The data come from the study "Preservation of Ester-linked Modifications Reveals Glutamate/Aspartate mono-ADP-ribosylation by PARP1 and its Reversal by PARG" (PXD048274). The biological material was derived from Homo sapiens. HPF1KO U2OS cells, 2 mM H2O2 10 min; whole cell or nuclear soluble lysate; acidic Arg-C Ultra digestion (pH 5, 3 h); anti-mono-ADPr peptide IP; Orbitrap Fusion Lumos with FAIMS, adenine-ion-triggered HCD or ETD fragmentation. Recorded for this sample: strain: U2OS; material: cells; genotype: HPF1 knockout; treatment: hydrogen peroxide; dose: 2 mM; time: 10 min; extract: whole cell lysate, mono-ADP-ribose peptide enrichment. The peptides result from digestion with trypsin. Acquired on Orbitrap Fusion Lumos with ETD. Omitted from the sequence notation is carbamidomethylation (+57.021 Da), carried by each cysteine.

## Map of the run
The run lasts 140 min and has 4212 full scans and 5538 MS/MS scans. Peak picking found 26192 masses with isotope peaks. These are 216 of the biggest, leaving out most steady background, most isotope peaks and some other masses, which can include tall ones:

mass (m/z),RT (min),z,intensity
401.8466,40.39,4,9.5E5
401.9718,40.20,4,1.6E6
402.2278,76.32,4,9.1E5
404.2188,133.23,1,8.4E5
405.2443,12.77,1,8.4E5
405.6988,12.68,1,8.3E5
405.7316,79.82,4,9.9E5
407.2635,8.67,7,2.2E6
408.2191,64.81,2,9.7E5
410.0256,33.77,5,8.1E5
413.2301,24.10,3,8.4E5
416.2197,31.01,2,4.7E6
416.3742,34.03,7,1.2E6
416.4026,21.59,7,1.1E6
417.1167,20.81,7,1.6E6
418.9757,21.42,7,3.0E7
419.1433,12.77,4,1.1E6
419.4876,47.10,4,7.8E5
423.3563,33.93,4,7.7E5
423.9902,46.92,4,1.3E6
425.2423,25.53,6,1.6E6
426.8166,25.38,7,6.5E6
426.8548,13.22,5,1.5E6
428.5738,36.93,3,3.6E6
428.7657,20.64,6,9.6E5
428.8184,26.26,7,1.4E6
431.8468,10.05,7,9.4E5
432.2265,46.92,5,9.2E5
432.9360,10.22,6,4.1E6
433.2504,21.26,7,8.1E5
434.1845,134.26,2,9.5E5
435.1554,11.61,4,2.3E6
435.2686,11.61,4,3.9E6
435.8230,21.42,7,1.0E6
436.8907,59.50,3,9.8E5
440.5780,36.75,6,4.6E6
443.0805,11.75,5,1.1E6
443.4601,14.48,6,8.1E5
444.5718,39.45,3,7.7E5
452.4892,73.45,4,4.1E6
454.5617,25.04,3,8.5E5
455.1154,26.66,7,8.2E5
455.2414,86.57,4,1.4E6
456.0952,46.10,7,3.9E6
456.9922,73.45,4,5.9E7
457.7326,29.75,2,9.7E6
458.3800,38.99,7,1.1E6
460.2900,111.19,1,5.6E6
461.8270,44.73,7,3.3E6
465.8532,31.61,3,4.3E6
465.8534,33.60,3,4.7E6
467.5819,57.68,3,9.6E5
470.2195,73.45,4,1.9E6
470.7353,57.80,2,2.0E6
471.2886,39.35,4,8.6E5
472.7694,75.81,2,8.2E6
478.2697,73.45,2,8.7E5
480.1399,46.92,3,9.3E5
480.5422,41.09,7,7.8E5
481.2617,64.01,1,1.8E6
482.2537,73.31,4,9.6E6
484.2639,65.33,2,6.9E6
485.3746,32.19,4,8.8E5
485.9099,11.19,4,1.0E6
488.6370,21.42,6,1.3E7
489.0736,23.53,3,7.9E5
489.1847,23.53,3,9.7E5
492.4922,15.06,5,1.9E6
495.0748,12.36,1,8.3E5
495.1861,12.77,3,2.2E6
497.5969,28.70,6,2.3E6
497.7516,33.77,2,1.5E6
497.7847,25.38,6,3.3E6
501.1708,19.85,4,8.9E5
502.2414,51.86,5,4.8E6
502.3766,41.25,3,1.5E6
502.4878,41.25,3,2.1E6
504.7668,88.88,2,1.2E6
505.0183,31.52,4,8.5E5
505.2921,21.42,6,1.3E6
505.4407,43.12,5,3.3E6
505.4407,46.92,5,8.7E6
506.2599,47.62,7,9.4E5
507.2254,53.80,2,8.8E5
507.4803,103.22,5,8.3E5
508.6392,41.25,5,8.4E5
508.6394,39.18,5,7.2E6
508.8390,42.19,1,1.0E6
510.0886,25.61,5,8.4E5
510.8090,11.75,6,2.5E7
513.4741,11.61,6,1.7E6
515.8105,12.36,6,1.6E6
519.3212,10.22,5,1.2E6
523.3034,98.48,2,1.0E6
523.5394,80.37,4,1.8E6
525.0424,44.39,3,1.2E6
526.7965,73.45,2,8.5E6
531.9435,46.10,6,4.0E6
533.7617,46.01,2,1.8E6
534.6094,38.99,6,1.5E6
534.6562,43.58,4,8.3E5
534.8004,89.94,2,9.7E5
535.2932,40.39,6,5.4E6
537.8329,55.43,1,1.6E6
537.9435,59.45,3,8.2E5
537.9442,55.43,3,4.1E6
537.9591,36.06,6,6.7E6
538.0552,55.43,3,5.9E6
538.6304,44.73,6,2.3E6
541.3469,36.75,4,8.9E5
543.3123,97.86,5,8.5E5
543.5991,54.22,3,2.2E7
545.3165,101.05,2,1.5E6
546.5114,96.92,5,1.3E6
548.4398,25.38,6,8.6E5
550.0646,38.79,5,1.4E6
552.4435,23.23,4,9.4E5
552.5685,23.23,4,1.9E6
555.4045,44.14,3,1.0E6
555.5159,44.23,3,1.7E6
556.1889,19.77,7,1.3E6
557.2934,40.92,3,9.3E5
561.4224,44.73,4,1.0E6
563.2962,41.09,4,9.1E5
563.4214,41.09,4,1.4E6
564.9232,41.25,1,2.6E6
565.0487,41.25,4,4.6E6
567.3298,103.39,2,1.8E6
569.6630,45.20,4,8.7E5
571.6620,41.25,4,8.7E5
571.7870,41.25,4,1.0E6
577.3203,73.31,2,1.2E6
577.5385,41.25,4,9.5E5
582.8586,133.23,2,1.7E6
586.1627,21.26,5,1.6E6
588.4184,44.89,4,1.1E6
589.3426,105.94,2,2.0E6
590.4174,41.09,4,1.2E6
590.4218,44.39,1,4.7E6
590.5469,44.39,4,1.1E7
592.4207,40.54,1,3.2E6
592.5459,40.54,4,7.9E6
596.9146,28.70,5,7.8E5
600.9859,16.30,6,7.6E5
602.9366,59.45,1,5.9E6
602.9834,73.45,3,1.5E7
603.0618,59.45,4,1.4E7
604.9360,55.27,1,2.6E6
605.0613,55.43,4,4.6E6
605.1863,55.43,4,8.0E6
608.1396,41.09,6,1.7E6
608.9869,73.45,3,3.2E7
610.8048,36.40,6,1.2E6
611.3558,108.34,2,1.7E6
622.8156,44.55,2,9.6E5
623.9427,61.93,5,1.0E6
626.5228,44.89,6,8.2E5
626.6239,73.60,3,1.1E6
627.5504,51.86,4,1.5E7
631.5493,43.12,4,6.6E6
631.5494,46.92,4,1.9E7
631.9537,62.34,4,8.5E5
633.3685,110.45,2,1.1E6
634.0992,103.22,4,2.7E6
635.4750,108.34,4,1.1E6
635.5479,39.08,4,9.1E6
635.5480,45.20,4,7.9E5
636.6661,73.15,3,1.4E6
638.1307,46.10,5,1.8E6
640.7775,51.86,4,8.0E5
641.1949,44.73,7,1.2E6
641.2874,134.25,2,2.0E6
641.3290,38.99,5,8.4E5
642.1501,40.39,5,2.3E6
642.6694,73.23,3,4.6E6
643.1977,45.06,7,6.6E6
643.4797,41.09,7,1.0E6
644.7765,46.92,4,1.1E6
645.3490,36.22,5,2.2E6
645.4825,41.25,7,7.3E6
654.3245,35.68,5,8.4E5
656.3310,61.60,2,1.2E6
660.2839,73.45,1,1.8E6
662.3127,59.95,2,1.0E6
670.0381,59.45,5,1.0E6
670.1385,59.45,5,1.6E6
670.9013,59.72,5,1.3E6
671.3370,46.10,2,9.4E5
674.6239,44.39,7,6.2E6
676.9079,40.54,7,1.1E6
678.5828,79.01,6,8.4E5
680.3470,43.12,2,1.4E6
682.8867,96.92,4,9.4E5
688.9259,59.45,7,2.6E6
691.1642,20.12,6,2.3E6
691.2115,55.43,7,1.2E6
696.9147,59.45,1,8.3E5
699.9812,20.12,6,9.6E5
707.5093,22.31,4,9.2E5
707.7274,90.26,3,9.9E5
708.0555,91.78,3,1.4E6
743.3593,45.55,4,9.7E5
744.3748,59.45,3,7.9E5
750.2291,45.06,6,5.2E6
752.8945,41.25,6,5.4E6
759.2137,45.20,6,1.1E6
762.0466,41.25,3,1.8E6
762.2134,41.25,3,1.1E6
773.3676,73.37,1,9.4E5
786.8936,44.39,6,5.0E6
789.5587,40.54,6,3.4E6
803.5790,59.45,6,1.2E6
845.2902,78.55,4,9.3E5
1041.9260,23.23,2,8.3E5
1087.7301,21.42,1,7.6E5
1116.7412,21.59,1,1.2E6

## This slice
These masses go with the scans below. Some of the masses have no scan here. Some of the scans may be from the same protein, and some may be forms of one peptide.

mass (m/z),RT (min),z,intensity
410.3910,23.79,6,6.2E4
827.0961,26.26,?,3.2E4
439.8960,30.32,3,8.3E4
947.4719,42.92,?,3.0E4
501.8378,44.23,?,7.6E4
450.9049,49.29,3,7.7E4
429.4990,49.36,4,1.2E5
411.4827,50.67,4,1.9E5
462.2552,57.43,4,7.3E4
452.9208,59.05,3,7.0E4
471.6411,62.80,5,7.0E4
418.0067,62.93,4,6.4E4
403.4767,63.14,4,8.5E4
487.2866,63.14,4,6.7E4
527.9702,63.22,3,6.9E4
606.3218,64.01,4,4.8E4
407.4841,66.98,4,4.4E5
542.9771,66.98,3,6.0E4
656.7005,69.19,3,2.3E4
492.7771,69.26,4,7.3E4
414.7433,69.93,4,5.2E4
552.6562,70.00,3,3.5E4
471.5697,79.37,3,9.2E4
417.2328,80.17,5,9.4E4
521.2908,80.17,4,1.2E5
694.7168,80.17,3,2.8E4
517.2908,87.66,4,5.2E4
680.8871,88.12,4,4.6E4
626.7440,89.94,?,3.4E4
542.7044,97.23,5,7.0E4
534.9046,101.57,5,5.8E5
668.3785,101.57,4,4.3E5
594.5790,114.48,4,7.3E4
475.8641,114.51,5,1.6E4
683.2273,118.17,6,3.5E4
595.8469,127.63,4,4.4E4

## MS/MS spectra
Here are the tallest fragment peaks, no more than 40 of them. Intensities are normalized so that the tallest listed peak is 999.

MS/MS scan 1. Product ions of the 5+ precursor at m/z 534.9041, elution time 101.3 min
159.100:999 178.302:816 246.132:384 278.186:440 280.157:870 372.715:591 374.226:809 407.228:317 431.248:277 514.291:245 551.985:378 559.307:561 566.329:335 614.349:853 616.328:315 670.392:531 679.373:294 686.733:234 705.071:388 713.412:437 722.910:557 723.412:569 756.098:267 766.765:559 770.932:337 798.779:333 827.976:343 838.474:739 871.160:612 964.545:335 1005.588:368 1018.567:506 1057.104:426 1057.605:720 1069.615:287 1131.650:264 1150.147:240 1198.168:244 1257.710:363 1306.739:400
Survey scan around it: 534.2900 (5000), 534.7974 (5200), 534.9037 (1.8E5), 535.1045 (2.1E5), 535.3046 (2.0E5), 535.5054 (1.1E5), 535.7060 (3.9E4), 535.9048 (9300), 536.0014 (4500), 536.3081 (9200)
Fragment assignments: 159.10: z1+; 246.13: z2+; 374.23: z3+; 431.25: z4+; 559.31: z5+; 280.16: z5++; 616.33: z6+; 372.72: z7++; 614.35: z11++; 770.93: z14++; 514.29: z14+++; 551.99: z15+++; 670.39: z18+++; 798.78: z21+++; 278.19: c2+; 407.23: c3+; 1018.57: c8+; 1131.65: c9+; 566.33: c9++; 722.91: c12++; 964.55: c16++; 1057.10: c18++; 705.07: c18+++; 766.77: c20+++; 838.47: c22+++; 723.41: c12++ 13C; 1057.61: c18++ 13C
Best candidate: FLEQQNKILLAELEQLKGQGKSR (0.99)

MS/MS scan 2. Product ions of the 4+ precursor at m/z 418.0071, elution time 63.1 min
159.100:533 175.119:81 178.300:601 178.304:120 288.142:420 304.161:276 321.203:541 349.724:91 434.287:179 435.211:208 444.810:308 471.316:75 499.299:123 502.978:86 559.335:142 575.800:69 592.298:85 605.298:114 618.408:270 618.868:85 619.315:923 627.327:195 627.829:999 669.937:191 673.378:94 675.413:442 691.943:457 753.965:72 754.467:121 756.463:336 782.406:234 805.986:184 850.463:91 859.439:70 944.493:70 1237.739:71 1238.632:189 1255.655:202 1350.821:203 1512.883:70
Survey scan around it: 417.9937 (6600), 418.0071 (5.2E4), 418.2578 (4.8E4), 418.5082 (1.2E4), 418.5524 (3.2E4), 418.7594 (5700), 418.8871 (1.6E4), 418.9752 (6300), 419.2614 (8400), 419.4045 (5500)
Fragment assignments: 175.12: y1+; 304.16: y2+; 159.10: z1+; 288.14: z2+; 435.21: z3+; 782.41: z6+; 618.87: z10++; 675.41: z11++; 321.20: c2+; 434.29: c3+; 444.81: c7++; 618.41: c10++; 691.94: c11++; 756.46: c12++; 1237.74: z10+H+; 1350.82: z11+H+
Best candidate: FRIKVVKHPIFER (0.99)

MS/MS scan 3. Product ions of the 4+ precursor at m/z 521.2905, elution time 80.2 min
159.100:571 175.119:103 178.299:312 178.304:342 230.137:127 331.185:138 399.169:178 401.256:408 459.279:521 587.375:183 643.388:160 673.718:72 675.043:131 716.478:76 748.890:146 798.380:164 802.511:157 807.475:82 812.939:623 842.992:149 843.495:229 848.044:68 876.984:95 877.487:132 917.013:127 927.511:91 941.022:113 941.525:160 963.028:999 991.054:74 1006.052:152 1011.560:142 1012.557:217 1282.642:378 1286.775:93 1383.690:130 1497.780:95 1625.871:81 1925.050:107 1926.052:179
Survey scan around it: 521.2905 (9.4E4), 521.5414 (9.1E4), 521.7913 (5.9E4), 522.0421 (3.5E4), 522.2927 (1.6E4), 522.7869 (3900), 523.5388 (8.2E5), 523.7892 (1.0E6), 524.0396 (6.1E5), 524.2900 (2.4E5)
Fragment assignments: 175.12: y1+; 716.48: y6+; 159.10: z1+; 230.14: z2+; 331.19: z3+; 459.28: z4+; 587.38: z5+; 401.26: z7++; 643.39: z11++; 807.48: z14++; 842.99: z15++; 399.17: c3+; 798.38: c7+; 1282.64: c11+; 1383.69: c12+; 748.89: c13++; 812.94: c14++; 876.98: c15++; 927.51: c16++; 1925.05: c17+; 963.03: c17++; 802.51: z7+H+; 1286.78: z11+H+; 843.50: z15++ 13C; 877.49: c15++ 13C; 1926.05: c17+ 13C
Best candidate: SFM[+15.9949]ALSQDIQKTIKKTAR (0.99)

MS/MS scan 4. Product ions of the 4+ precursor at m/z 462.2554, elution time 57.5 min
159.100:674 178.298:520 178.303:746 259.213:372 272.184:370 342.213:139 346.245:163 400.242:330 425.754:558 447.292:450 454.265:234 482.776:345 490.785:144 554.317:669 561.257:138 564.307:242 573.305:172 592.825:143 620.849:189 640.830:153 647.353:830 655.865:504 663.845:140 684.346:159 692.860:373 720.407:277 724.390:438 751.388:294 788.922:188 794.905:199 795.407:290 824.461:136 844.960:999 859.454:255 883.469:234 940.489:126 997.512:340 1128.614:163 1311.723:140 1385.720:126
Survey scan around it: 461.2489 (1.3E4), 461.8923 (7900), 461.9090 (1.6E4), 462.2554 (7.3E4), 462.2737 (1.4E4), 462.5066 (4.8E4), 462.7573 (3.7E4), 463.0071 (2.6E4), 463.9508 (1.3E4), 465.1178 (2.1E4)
Fragment assignments: 159.10: z1+; 272.18: z2+; 400.24: z3+; 554.32: z5+; 425.75: z8++; 454.27: z9++; 482.78: z10++; 564.31: z11++; 620.85: z12++; 751.39: z14++; 794.91: z15++; 259.21: c2+; 346.25: c3+; 447.29: c4+; 720.41: c6+; 883.47: c7+; 940.49: c8+; 997.51: c9+; 647.35: c12++; 724.39: c14++; 844.96: c16++; 1128.61: z11+H+; 795.41: z15++ 13C
Best candidate: LKSTCIYGGAPKGPQIR (0.99)

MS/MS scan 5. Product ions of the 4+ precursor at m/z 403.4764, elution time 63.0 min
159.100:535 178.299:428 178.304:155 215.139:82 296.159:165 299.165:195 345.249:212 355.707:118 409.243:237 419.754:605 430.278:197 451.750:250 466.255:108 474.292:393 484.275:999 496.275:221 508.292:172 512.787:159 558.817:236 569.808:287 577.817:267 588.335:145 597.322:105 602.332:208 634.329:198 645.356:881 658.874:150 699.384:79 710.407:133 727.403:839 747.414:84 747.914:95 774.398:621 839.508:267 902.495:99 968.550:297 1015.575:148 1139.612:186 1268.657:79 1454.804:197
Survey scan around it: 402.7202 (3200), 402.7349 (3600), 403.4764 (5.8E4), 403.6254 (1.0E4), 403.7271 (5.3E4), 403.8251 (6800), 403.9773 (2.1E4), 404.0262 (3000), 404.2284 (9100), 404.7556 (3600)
Fragment assignments: 159.10: z1+; 296.16: z2+; 409.24: z3+; 496.28: z4+; 597.32: z5+; 299.17: z5++; 710.41: z6+; 355.71: z6++; 419.75: z7++; 484.28: z8++; 512.79: z9++; 569.81: z10++; 634.33: z11++; 747.41: z13++; 345.25: c3+; 474.29: c4+; 588.34: c5+; 645.36: c6+; 774.40: c7+; 902.50: c8+; 451.75: c8++; 1015.58: c9+; 508.29: c9++; 558.82: c10++; 602.33: c11++; 658.87: c12++; 727.40: c13++; 839.51: z7+H+; 968.55: z8+H+; 1139.61: z10+H+; 1268.66: z11+H+; 747.91: z13++ 13C
Best candidate: TLIENGEKITSLHR (0.99)

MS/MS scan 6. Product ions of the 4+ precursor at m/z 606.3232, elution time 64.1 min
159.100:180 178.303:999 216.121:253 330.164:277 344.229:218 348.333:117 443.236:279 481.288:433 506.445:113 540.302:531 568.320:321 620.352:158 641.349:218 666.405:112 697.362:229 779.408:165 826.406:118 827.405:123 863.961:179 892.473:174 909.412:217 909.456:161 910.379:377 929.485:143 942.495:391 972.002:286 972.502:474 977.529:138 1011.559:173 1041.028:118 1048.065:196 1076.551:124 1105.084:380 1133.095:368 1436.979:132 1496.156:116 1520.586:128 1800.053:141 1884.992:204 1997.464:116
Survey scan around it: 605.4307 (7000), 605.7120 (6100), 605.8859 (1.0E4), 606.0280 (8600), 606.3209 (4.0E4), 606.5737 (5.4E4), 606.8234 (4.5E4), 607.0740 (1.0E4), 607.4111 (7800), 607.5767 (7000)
Fragment assignments: 443.24: y4+; 159.10: z1+; 216.12: z2+; 330.16: z3+; 540.30: z5+; 641.35: z6+; 620.35: z12++; 863.96: z17++; 972.00: z19++; 344.23: c4+; 481.29: c5+; 568.32: c6+; 697.36: c7+; 826.41: c8+; 942.50: c19++; 1133.10: c23++; 827.41: c8+ 13C; 972.50: z19++ 13C
Best candidate: AALAHSEEVTASQVAATKTLPNGR (0.90)

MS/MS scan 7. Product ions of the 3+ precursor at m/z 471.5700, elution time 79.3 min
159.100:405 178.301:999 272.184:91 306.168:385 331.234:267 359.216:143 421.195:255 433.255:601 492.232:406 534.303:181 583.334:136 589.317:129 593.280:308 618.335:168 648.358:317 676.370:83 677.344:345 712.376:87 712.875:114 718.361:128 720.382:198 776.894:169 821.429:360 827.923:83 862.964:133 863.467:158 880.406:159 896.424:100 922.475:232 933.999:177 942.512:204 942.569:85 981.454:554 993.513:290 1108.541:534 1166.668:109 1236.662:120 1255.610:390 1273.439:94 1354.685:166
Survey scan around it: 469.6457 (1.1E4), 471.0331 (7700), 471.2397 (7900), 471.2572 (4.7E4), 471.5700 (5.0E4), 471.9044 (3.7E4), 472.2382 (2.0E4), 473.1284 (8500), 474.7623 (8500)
Fragment assignments: 896.42: y7+; 159.10: z1+; 306.17: z2+; 421.20: z3+; 492.23: z4+; 593.28: z5+; 880.41: z7+; 981.45: z8+; 433.26: c3+; 534.30: c4+; 720.38: c5+; 821.43: c6+; 922.48: c7+; 993.51: c8+; 1108.54: c9+; 1255.61: c10+
Best candidate: TWKTWTTADFR (0.99)

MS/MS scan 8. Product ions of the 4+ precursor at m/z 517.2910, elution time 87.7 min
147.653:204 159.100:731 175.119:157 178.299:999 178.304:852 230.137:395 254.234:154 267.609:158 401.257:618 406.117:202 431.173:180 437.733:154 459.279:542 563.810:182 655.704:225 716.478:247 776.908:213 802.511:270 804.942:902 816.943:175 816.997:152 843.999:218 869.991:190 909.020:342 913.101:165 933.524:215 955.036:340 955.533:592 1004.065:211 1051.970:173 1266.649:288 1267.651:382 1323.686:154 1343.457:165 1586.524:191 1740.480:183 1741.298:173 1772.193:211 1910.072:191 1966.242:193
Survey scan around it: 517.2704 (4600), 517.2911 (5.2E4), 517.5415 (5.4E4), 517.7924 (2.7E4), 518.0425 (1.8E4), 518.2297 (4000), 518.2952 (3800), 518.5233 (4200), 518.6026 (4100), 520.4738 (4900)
Against scan 3, this peptide measures about 16.00 Da lighter. Shared peaks include scan 3's z1+, z2+, z4+ and z7++. Moved by the same mass, divided by the ion's charge: that scan's c11+ to 1266.65, c14++ to 804.94, c17++ to 955.04.
Fragment assignments: 175.12: y1+; 716.48: y6+; 159.10: z1+; 230.14: z2+; 459.28: z4+; 401.26: z7++; 1266.65: c11+; 804.94: c14++; 955.04: c17++; 802.51: z7+H+; 955.53: c17++ 13C; 1267.65: c11+ 13C
Best candidate: SFMALSQDIQKTIKKTAR (0.60)

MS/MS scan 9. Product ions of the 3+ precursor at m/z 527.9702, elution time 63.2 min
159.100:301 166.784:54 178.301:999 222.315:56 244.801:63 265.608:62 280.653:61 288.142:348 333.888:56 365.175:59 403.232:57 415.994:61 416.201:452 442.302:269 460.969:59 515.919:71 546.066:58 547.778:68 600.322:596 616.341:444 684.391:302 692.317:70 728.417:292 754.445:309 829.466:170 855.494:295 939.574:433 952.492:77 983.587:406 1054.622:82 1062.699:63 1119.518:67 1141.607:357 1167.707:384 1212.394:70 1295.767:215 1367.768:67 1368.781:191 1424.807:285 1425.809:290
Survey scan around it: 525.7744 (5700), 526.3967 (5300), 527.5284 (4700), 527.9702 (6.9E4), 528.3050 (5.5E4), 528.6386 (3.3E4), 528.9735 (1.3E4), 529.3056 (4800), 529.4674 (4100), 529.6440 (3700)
Fragment assignments: 616.34: y5+; 159.10: z1+; 288.14: z2+; 416.20: z3+; 600.32: z5+; 728.42: z6+; 829.47: z7+; 1141.61: z10+; 1367.77: z12+; 684.39: z12++; 442.30: c4+; 754.45: c7+; 855.49: c8+; 983.59: c9+; 1054.62: c10+; 1167.71: c11+; 1295.77: c12+; 1424.81: c13+; 1368.78: z12+H+; 1425.81: c13+ 13C
Best candidate: TPIITPNTKAIQER (0.99)

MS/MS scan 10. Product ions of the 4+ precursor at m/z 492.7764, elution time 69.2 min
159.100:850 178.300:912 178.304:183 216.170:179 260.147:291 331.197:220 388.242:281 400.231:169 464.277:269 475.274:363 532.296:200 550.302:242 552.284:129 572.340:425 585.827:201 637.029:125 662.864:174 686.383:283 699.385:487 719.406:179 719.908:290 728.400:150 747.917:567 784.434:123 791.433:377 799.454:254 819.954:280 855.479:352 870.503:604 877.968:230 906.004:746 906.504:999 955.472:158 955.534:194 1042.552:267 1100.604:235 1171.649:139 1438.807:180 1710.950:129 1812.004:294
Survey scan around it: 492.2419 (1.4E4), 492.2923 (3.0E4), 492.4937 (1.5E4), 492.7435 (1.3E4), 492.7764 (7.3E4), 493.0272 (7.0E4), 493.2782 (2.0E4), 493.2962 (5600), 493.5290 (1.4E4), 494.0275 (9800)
Fragment assignments: 159.10: z1+; 260.15: z2+; 388.24: z3+; 475.27: z4+; 532.30: z5+; 799.45: z8+; 400.23: z8++; 464.28: z9++; 550.30: z11++; 699.39: z14++; 784.43: z16++; 819.95: z17++; 216.17: c2+; 331.20: c3+; 572.34: c6+; 686.38: c7+; 870.50: c9+; 1042.55: c11+; 585.83: c12++; 662.86: c14++; 719.41: c15++; 747.92: c16++; 791.43: c17++; 855.48: c18++; 906.00: c19++; 1100.60: z11+H+; 719.91: c15++ 13C; 906.50: c19++ 13C
Best candidate: VVDALGNAIDGKGPIGSKTR (0.99)

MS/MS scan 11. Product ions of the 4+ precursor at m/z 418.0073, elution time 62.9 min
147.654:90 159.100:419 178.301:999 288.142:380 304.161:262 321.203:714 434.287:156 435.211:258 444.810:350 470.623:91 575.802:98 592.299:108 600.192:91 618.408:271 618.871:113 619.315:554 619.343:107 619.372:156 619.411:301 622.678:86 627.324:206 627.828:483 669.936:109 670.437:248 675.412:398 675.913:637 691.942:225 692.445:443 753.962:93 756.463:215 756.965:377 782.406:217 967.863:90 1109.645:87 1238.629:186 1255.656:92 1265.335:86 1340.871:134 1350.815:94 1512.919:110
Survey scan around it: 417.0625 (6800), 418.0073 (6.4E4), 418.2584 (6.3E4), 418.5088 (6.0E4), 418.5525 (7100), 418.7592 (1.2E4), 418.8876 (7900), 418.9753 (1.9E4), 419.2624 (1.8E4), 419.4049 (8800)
Same precursor as scan 2 and at about the same time. Shared peaks include scan 2's c11++, c12++, z1+, z2+, z3+, z6+, z10++ and z11++.
Fragment assignments: 304.16: y2+; 159.10: z1+; 288.14: z2+; 435.21: z3+; 782.41: z6+; 618.87: z10++; 675.41: z11++; 321.20: c2+; 434.29: c3+; 444.81: c7++; 618.41: c10++; 691.94: c11++; 756.46: c12++; 1109.65: z9+H+; 1350.82: z11+H+; 619.37: z10++ 13C; 675.91: z11++ 13C; 756.97: c12++ 13C
Best candidate: FRIKVVKHPIFER (0.99)

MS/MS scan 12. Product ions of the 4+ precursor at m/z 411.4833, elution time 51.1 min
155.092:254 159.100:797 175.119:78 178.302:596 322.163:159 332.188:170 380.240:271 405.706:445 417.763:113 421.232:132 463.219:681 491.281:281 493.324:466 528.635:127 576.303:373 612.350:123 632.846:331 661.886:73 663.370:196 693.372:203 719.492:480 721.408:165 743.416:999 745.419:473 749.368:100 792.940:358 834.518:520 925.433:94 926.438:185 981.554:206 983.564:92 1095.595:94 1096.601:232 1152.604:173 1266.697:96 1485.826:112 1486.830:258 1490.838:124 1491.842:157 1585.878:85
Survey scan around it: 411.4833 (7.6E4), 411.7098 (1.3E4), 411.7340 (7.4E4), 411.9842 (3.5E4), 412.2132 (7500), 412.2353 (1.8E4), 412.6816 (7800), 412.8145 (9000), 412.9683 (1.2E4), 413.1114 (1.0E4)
Fragment assignments: 175.12: y1+; 159.10: z1+; 322.16: z2+; 421.23: z3+; 663.37: z5+; 332.19: z5++; 405.71: z6++; 925.43: z7+; 463.22: z7++; 576.30: z9++; 632.85: z10++; 745.42: z12++; 155.09: c1+; 380.24: c3+; 493.32: c4+; 719.49: c6+; 834.52: c7+; 417.76: c7++; 981.55: c8+; 491.28: c8++; 1095.60: c9+; 612.35: c10++; 661.89: c11++; 1485.83: c12+; 743.42: c12++; 926.44: z7+H+; 1152.60: z9+H+; 1490.84: z12+H+; 1491.84: z12+H+ 13C
Best candidate: HKPLLIDM[+15.9949]NKVYR (0.99)

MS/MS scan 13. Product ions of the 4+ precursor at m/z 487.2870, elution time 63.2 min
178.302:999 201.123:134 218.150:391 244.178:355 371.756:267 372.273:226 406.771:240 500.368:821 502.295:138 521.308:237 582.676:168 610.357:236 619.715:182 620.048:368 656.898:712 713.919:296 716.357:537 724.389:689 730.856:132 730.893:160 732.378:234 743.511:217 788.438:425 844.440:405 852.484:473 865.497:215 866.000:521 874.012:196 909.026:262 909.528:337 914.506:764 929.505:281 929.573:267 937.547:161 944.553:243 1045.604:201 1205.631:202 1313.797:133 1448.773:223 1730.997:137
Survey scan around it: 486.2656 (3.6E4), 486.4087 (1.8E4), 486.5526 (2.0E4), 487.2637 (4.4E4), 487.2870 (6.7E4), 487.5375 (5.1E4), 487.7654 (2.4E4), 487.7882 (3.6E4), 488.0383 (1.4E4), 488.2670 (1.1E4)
Fragment assignments: 244.18: z2+; 372.27: z3+; 500.37: z4+; 371.76: z6++; 502.30: z8++; 656.90: z11++; 713.92: z12++; 865.50: z15++; 610.36: z16+++; 218.15: c2+; 521.31: c5+; 944.55: c9+; 1045.60: c10+; 1205.63: c11+; 724.39: c13++; 788.44: c14++; 852.48: c15++; 909.03: c16++; 743.51: z6+H+; 1313.80: z11+H+; 1731.00: z15+H+; 909.53: c16++ 13C
Best candidate: TVFVGNLPVTCNKKKLK (0.99)

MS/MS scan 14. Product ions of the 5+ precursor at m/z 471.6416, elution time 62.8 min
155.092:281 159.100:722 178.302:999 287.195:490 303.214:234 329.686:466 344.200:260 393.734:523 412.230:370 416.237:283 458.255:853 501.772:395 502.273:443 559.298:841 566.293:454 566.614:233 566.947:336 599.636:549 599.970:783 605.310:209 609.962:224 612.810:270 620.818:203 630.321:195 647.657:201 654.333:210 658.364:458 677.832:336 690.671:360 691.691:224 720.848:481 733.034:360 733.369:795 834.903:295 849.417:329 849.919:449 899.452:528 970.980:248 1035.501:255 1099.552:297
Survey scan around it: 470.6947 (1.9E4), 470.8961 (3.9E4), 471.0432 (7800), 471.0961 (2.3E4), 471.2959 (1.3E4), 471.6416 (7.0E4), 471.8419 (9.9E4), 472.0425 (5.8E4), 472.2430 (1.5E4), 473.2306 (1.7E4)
Fragment assignments: 303.21: y2+; 159.10: z1+; 287.20: z2+; 416.24: z3+; 658.36: z5+; 329.69: z5++; 612.81: z9++; 720.85: z11++; 834.90: z13++; 599.64: z14+++; 155.09: c1+; 412.23: c3+; 559.30: c4+; 344.20: c5++; 393.73: c6++; 458.26: c7++; 501.77: c8++; 566.29: c9++; 630.32: c10++; 849.42: c13++; 566.61: c13+++; 733.03: c17+++; 502.27: c8++ 13C; 566.95: c13+++ 13C; 599.97: z14+++ 13C; 733.37: c17+++ 13C; 849.92: c13++ 13C
Best candidate: HEKFKVESEQQYFEIEKR (0.99)

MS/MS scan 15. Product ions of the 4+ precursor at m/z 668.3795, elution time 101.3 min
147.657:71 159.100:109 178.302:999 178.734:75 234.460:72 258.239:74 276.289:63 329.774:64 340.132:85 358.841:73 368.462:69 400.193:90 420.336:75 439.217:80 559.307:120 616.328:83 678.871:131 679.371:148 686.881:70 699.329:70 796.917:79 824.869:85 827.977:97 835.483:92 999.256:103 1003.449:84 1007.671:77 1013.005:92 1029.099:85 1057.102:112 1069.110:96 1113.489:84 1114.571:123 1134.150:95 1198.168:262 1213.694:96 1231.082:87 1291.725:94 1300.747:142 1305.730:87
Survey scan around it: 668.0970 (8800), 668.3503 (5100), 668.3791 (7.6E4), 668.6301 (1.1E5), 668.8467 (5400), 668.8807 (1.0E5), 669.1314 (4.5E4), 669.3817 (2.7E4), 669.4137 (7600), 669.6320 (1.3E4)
Same neutral mass as scan 1, in a different charge state and at about the same time. The peaks in common include that scan's c18++, z1+, z5+ and z6+.
Fragment assignments: 159.10: z1+; 559.31: z5+; 616.33: z6+; 678.87: z12++; 1069.11: z19++; 1057.10: c18++; 1213.69: c21++; 679.37: z12++ 13C
Best candidate: FLEQQNKILLAELEQLKGQGKSR (0.90)

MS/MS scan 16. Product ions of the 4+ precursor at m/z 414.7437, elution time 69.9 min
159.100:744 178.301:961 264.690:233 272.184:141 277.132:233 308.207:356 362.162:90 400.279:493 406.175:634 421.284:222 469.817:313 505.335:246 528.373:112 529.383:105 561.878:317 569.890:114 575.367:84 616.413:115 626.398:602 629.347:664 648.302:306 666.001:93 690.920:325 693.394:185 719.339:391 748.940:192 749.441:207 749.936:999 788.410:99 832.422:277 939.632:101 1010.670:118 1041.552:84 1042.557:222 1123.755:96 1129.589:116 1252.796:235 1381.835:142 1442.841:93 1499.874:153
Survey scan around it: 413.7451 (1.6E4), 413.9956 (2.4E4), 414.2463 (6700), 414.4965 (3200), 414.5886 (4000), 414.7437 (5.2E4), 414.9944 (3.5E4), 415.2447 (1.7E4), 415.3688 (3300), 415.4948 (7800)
Fragment assignments: 159.10: z1+; 272.18: z2+; 400.28: z3+; 528.37: z4+; 264.69: z4++; 308.21: z5++; 469.82: z8++; 505.34: z9++; 561.88: z10++; 626.40: z11++; 690.92: z12++; 277.13: c2+; 406.18: c3+; 648.30: c5+; 719.34: c6+; 832.42: c7+; 1042.56: c9+; 1129.59: c10+; 629.35: c11++; 693.39: c12++; 749.94: c13++; 529.38: z4+H+; 616.41: z5+H+; 939.63: z8+H+; 1010.67: z9+H+; 1123.76: z10+H+; 1252.80: z11+H+; 1381.84: z12+H+; 1041.55: c9-H+
Best candidate: VCEEIAIIPSKKLR (0.99)

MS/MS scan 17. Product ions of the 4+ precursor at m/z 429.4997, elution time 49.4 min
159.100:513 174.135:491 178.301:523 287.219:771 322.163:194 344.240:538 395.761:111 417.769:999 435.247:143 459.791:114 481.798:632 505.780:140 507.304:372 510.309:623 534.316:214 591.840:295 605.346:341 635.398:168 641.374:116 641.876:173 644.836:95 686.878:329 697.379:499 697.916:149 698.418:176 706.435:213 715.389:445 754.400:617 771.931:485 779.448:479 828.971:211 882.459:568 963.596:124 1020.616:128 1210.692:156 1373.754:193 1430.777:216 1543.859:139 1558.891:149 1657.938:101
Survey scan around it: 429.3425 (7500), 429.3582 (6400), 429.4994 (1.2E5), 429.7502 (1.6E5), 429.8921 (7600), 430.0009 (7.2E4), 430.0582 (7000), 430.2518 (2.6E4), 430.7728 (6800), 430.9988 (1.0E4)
Fragment assignments: 159.10: z1+; 322.16: z2+; 435.25: z3+; 534.32: z4+; 697.38: z5+; 754.40: z6+; 882.46: z7+; 505.78: z8++; 605.35: z10++; 686.88: z11++; 715.39: z12++; 771.93: z13++; 174.14: c1+; 287.22: c2+; 344.24: c3+; 507.30: c4+; 635.40: c5+; 706.44: c6+; 417.77: c7++; 481.80: c8++; 510.31: c9++; 591.84: c10++; 641.37: c11++; 697.92: c12++; 779.45: c13++; 1210.69: z10+H+; 1373.75: z11+H+; 1430.78: z12+H+; 1543.86: z13+H+; 641.88: c11++ 13C; 698.42: c12++ 13C
Best candidate: RLGYKAKQGYVIYR (0.99)

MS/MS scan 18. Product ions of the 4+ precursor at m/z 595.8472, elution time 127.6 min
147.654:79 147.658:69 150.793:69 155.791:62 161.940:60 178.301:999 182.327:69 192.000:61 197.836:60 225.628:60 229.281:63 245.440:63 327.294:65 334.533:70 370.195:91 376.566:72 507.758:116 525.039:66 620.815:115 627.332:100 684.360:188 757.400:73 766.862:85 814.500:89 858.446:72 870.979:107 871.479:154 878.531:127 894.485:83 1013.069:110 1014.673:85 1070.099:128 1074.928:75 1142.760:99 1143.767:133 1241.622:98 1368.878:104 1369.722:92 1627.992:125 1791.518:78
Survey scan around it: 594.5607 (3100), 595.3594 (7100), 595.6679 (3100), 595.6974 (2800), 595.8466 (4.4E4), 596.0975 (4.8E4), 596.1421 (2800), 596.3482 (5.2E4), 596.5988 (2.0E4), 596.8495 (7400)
Fragment assignments: 370.20: z3+; 627.33: z5+; 507.76: z9++; 684.36: z13++; 870.98: z16++; 1014.67: c9+; 1142.76: c10+; 871.48: z16++ 13C; 1143.77: c10+ 13C
Best candidate: LLNILGLIFKGPAASTQEKNPR (0.90)

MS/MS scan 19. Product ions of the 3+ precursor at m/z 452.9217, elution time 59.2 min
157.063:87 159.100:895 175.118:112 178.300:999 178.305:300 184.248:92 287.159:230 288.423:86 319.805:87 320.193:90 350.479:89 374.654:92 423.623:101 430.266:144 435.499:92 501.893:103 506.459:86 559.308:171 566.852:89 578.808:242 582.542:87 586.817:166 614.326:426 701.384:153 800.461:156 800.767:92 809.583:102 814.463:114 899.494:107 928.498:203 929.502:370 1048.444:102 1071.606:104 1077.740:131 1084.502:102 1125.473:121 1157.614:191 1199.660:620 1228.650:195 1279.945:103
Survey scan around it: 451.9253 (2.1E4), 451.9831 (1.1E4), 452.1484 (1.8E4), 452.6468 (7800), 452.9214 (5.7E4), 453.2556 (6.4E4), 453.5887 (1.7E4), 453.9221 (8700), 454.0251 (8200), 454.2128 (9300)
Fragment assignments: 175.12: y1+; 159.10: z1+; 287.16: z2+; 928.50: z8+; 578.81: z10++; 614.33: z11++; 430.27: c4+; 559.31: c5+; 701.38: c7+; 814.46: c8+; 1071.61: c10+; 1199.66: c11+; 800.46: z7+H+; 929.50: z8+H+; 1157.61: z10+H+; 1228.65: z11+H+
Best candidate: LAEVEAALEKQR (0.99)

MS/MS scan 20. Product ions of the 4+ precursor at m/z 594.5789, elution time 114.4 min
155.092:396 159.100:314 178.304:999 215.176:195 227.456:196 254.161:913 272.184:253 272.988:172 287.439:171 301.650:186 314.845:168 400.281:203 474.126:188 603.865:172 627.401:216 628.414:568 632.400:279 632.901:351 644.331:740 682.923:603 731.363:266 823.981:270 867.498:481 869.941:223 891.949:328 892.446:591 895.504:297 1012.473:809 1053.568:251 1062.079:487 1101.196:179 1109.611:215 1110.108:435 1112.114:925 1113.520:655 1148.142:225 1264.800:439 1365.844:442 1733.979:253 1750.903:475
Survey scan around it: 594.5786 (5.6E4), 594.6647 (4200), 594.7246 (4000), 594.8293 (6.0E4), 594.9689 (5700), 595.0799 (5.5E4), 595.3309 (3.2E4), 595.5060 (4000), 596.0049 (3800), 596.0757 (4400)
Fragment assignments: 159.10: z1+; 272.18: z2+; 400.28: z3+; 627.40: z5+; 632.40: z11++; 682.92: z12++; 895.50: z17++; 1062.08: z19++; 155.09: c1+; 254.16: c2+; 644.33: c5+; 731.36: c6+; 1012.47: c9+; 1113.52: c10+; 1109.61: c20++; 628.41: z5+H+; 1264.80: z11+H+; 1365.84: z12+H+; 1733.98: z16+H+; 632.90: z11++ 13C; 1110.11: c20++ 13C
Best candidate: HVFWGSGSHTLPALLENLKLR (0.99)

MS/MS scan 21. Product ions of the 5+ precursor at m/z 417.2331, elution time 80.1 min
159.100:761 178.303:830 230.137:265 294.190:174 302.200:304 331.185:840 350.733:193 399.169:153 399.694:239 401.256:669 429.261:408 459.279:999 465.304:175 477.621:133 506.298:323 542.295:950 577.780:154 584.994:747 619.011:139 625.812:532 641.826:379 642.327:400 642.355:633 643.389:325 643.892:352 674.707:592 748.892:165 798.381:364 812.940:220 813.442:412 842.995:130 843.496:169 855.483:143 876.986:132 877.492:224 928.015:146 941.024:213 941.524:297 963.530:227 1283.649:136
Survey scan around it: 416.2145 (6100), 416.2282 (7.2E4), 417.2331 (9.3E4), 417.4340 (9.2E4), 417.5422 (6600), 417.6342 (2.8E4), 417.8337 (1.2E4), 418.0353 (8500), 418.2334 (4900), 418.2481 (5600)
Same neutral mass as scan 3, in a different charge state and at about the same time. Recurring here: that scan's c15++, z1+, z2+, z3+, z4+, z7++, z11++ and z15++.
Fragment assignments: 159.10: z1+; 230.14: z2+; 331.19: z3+; 459.28: z4+; 294.19: z5++; 350.73: z6++; 401.26: z7++; 465.30: z8++; 643.39: z11++; 429.26: z11+++; 843.00: z15++; 399.17: c3+; 798.38: c7+; 641.83: c11++; 748.89: c13++; 812.94: c14++; 542.30: c14+++; 876.99: c15++; 584.99: c15+++; 642.36: c17+++; 642.33: c11++ 13C; 643.89: z11++ 13C; 813.44: c14++ 13C; 843.50: z15++ 13C; 877.49: c15++ 13C
Best candidate: SFM[+15.9949]ALSQDIQKTIKKTAR (0.99)

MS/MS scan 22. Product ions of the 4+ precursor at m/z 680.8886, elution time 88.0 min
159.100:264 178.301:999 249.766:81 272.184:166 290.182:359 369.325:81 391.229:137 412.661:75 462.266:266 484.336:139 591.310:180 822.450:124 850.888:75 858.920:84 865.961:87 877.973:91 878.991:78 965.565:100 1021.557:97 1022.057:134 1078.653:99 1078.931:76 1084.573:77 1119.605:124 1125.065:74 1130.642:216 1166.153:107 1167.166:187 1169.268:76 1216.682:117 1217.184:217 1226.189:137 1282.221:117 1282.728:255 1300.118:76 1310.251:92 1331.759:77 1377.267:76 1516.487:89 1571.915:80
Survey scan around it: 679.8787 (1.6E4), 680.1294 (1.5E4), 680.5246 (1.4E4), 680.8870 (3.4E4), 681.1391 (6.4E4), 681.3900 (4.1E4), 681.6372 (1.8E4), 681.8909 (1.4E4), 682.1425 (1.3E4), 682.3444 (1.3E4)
Fragment assignments: 159.10: z1+; 272.18: z2+; 484.34: z4+; 965.57: z8+; 1078.65: z9+; 1130.64: z19++; 1166.15: z20++; 1216.68: z21++; 290.18: c3+; 391.23: c4+; 462.27: c5+; 591.31: c6+; 822.45: c15++; 878.99: c16++; 1119.61: c20++; 1282.22: c23++; 1217.18: z21++ 13C; 1282.73: c23++ 13C
Best candidate: SKGTAEKLKPEDITQIQPQQLVLR (0.90)

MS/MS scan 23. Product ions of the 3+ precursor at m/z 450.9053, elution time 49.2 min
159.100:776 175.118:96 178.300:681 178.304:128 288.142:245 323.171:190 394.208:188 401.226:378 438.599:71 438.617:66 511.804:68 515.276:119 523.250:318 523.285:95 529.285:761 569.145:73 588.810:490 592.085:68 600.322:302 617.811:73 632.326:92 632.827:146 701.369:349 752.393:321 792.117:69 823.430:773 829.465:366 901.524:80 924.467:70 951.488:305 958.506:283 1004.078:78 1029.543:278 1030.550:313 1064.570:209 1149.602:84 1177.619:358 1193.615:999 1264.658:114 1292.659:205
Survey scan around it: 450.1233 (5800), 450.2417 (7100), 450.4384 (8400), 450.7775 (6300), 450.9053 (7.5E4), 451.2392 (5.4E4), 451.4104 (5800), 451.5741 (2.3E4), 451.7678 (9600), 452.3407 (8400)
Fragment assignments: 175.12: y1+; 159.10: z1+; 288.14: z2+; 401.23: z3+; 529.29: z4+; 600.32: z5+; 701.37: z6+; 829.47: z7+; 958.51: z8+; 1029.54: z9+; 515.28: z9++; 588.81: z10++; 632.33: z11++; 323.17: c3+; 394.21: c4+; 523.25: c5+; 752.39: c7+; 823.43: c8+; 951.49: c9+; 1064.57: c10+; 1193.62: c11+; 1030.55: z9+H+; 1177.62: z10+H+; 1264.66: z11+H+
Best candidate: ASFAEKTAQLER (0.99)

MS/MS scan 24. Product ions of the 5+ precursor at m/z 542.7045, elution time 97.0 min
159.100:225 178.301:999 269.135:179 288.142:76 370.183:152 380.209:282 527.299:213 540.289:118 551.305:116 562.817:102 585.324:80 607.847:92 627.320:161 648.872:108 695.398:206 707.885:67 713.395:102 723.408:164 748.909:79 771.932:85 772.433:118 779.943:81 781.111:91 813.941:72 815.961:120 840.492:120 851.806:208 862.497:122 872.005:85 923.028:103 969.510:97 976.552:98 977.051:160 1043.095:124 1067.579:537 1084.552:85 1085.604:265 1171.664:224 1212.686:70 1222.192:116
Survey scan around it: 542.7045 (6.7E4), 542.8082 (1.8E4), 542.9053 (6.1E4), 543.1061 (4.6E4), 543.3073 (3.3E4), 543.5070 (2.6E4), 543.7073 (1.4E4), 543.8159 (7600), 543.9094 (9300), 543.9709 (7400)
Fragment assignments: 159.10: z1+; 288.14: z2+; 380.21: z6++; 551.31: z10++; 607.85: z11++; 707.89: z13++; 771.93: z14++; 695.40: z19+++; 781.11: z22+++; 269.14: c2+; 370.18: c3+; 540.29: c5+; 627.32: c6+; 969.51: c9+; 648.87: c12++; 713.40: c13++; 748.91: c14++; 976.55: c19++; 772.43: z14++ 13C; 977.05: c19++ 13C
Best candidate: HNTAVSQLTKAKEALIAASETLKER (0.99)

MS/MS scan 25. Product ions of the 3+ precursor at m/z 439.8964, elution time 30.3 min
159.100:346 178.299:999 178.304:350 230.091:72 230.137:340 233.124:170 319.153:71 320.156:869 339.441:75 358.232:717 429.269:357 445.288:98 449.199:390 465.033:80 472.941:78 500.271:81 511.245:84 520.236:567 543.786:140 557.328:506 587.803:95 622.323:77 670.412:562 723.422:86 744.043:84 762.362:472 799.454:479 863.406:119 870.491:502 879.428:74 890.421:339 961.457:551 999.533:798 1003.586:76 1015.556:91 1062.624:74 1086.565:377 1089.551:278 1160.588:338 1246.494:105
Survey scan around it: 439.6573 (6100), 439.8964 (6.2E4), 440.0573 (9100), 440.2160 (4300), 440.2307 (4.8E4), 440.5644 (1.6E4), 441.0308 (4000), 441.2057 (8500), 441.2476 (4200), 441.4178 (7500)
Fragment assignments: 445.29: y4+; 1015.56: y9+; 159.10: z1+; 230.14: z2+; 358.23: z3+; 429.27: z4+; 557.33: z5+; 670.41: z6+; 799.45: z7+; 870.49: z8+; 999.53: z9+; 500.27: z9++; 1086.57: z10+; 543.79: z10++; 233.12: c2+; 320.16: c3+; 449.20: c4+; 520.24: c5+; 762.36: c7+; 890.42: c8+; 961.46: c9+; 1089.55: c10+; 1160.59: c11+
Best candidate: QSSEAEIQAKAR (0.99)

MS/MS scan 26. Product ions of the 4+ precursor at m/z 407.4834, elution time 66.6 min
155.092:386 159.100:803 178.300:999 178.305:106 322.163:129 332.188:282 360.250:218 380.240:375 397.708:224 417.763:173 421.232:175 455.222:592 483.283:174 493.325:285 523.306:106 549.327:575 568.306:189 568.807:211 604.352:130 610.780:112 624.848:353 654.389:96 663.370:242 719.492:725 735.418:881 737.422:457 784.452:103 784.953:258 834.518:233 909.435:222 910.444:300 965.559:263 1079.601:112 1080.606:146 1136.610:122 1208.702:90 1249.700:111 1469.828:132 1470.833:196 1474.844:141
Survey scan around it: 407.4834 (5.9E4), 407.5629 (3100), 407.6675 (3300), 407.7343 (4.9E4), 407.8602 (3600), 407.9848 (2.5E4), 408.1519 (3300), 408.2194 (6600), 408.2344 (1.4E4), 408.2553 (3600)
Against scan 12, this peptide measures about 16.00 Da lighter. Shared peaks include that scan's c6+, c7+, c7++, z1+, z2+, z3+, z5+ and z5++. Shifted by that mass, divided by the ion's charge: scan 12's c8+ to 965.56, c8++ to 483.28, c9+ to 1079.60, c10++ to 604.35, c12+ to 1469.83.
Fragment assignments: 159.10: z1+; 322.16: z2+; 421.23: z3+; 549.33: z4+; 663.37: z5+; 332.19: z5++; 397.71: z6++; 909.44: z7+; 455.22: z7++; 568.31: z9++; 624.85: z10++; 737.42: z12++; 155.09: c1+; 380.24: c3+; 493.33: c4+; 719.49: c6+; 360.25: c6++; 834.52: c7+; 417.76: c7++; 965.56: c8+; 483.28: c8++; 1079.60: c9+; 604.35: c10++; 1469.83: c12+; 735.42: c12++; 910.44: z7+H+; 1136.61: z9+H+; 1249.70: z10+H+; 1474.84: z12+H+; 568.81: z9++ 13C; 1080.61: c9+ 13C; 1470.83: c12+ 13C
Best candidate: HKPLLIDMNKVYR (0.99)

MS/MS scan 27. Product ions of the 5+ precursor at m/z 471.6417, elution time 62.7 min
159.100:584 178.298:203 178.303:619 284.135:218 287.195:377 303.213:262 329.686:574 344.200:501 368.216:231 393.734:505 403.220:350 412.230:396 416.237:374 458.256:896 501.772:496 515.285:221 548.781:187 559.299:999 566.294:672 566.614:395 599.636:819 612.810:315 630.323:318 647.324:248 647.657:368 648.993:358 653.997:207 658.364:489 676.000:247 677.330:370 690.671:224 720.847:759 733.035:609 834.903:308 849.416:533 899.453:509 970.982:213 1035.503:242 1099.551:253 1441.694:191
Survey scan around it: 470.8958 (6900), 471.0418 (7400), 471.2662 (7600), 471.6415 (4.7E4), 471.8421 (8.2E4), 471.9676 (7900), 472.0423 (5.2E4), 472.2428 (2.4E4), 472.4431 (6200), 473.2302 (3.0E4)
Same precursor as scan 14 and at about the same time. Shared peaks include that scan's z2+, z3+, z5+, z5++, z9++, z11++, z13++ and z14+++.
Fragment assignments: 303.21: y2+; 159.10: z1+; 287.20: z2+; 416.24: z3+; 658.36: z5+; 329.69: z5++; 403.22: z6++; 548.78: z8++; 612.81: z9++; 677.33: z10++; 720.85: z11++; 834.90: z13++; 599.64: z14+++; 284.14: c2+; 412.23: c3+; 559.30: c4+; 344.20: c5++; 393.73: c6++; 458.26: c7++; 501.77: c8++; 566.29: c9++; 630.32: c10++; 849.42: c13++; 566.61: c13+++; 647.32: c15+++; 733.04: c17+++; 1441.69: z11+H+; 647.66: c15+++ 13C
Best candidate: HEKFKVESEQQYFEIEKR (0.99)

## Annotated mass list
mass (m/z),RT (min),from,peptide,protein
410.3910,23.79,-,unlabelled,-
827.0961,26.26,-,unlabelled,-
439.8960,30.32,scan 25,QSSEAEIQAKAR,PLEC
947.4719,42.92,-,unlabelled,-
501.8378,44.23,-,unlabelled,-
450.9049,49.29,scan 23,ASFAEKTAQLER,PLEC
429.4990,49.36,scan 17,RLGYKAKQGYVIYR,RPL15
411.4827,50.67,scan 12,HKPLLIDM[+15.9949]NKVYR,PLEC
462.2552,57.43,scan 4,LKSTCIYGGAPKGPQIR,DDX17 (or a close relative)
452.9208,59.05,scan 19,LAEVEAALEKQR,PLEC
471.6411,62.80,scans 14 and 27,HEKFKVESEQQYFEIEKR,TPR
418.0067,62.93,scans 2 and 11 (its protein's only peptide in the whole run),FRIKVVKHPIFER,DNAJB11 (rests on one peptide)
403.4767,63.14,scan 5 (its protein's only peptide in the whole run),TLIENGEKITSLHR,NUP62 (rests on one peptide)
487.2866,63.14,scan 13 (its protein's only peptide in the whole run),TVFVGNLPVTCNKKKLK,RBM34 (rests on one peptide)
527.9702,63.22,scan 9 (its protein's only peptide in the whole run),TPIITPNTKAIQER,ANLN (rests on one peptide)
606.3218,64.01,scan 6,AALAHSEEVTASQVAATKTLPNGR,PLEC
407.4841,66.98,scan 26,HKPLLIDMNKVYR,PLEC
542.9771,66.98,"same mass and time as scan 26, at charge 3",HKPLLIDMNKVYR,PLEC
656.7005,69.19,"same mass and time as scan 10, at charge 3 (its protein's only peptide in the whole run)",VVDALGNAIDGKGPIGSKTR,ATP5F1A (rests on one peptide)
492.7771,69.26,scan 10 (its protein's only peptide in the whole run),VVDALGNAIDGKGPIGSKTR,ATP5F1A (rests on one peptide)
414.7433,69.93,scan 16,VCEEIAIIPSKKLR,RPS17
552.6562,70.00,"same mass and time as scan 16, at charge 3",VCEEIAIIPSKKLR,RPS17
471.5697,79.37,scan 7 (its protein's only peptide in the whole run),TWKTWTTADFR,AKAP8L (rests on one peptide)
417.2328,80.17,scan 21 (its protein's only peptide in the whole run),SFM[+15.9949]ALSQDIQKTIKKTAR,CAPRIN1 (rests on one peptide)
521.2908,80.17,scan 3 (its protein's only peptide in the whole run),SFM[+15.9949]ALSQDIQKTIKKTAR,CAPRIN1 (rests on one peptide)
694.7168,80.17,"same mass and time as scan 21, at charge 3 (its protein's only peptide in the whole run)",SFM[+15.9949]ALSQDIQKTIKKTAR,CAPRIN1 (rests on one peptide)
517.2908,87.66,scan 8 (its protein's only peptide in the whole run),SFMALSQDIQKTIKKTAR (uncertain),"CAPRIN1, if the peptide is right (rests on one peptide)"
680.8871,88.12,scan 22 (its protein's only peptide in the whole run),SKGTAEKLKPEDITQIQPQQLVLR,ITGB1 (rests on one peptide)
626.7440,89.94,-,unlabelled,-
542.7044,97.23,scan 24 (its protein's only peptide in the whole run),HNTAVSQLTKAKEALIAASETLKER,SMC4 (rests on one peptide)
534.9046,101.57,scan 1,FLEQQNKILLAELEQLKGQGKSR,VIM
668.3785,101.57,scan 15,FLEQQNKILLAELEQLKGQGKSR,VIM
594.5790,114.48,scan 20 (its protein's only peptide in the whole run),HVFWGSGSHTLPALLENLKLR,TFRC (rests on one peptide)
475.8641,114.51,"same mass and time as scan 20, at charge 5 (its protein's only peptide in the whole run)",HVFWGSGSHTLPALLENLKLR,TFRC (rests on one peptide)
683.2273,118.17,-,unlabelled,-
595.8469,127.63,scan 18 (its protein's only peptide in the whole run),LLNILGLIFKGPAASTQEKNPR,NCAPD2 (rests on one peptide)

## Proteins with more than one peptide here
- Scans 6, 12, 19, 23, 25 and 26: 5 peptides of Plectin (PLEC, Q15149). These scans cover residues 337-349, 1499-1510, 1564-1575, 1720-1731 and 2744-2767 of its 4684 residues.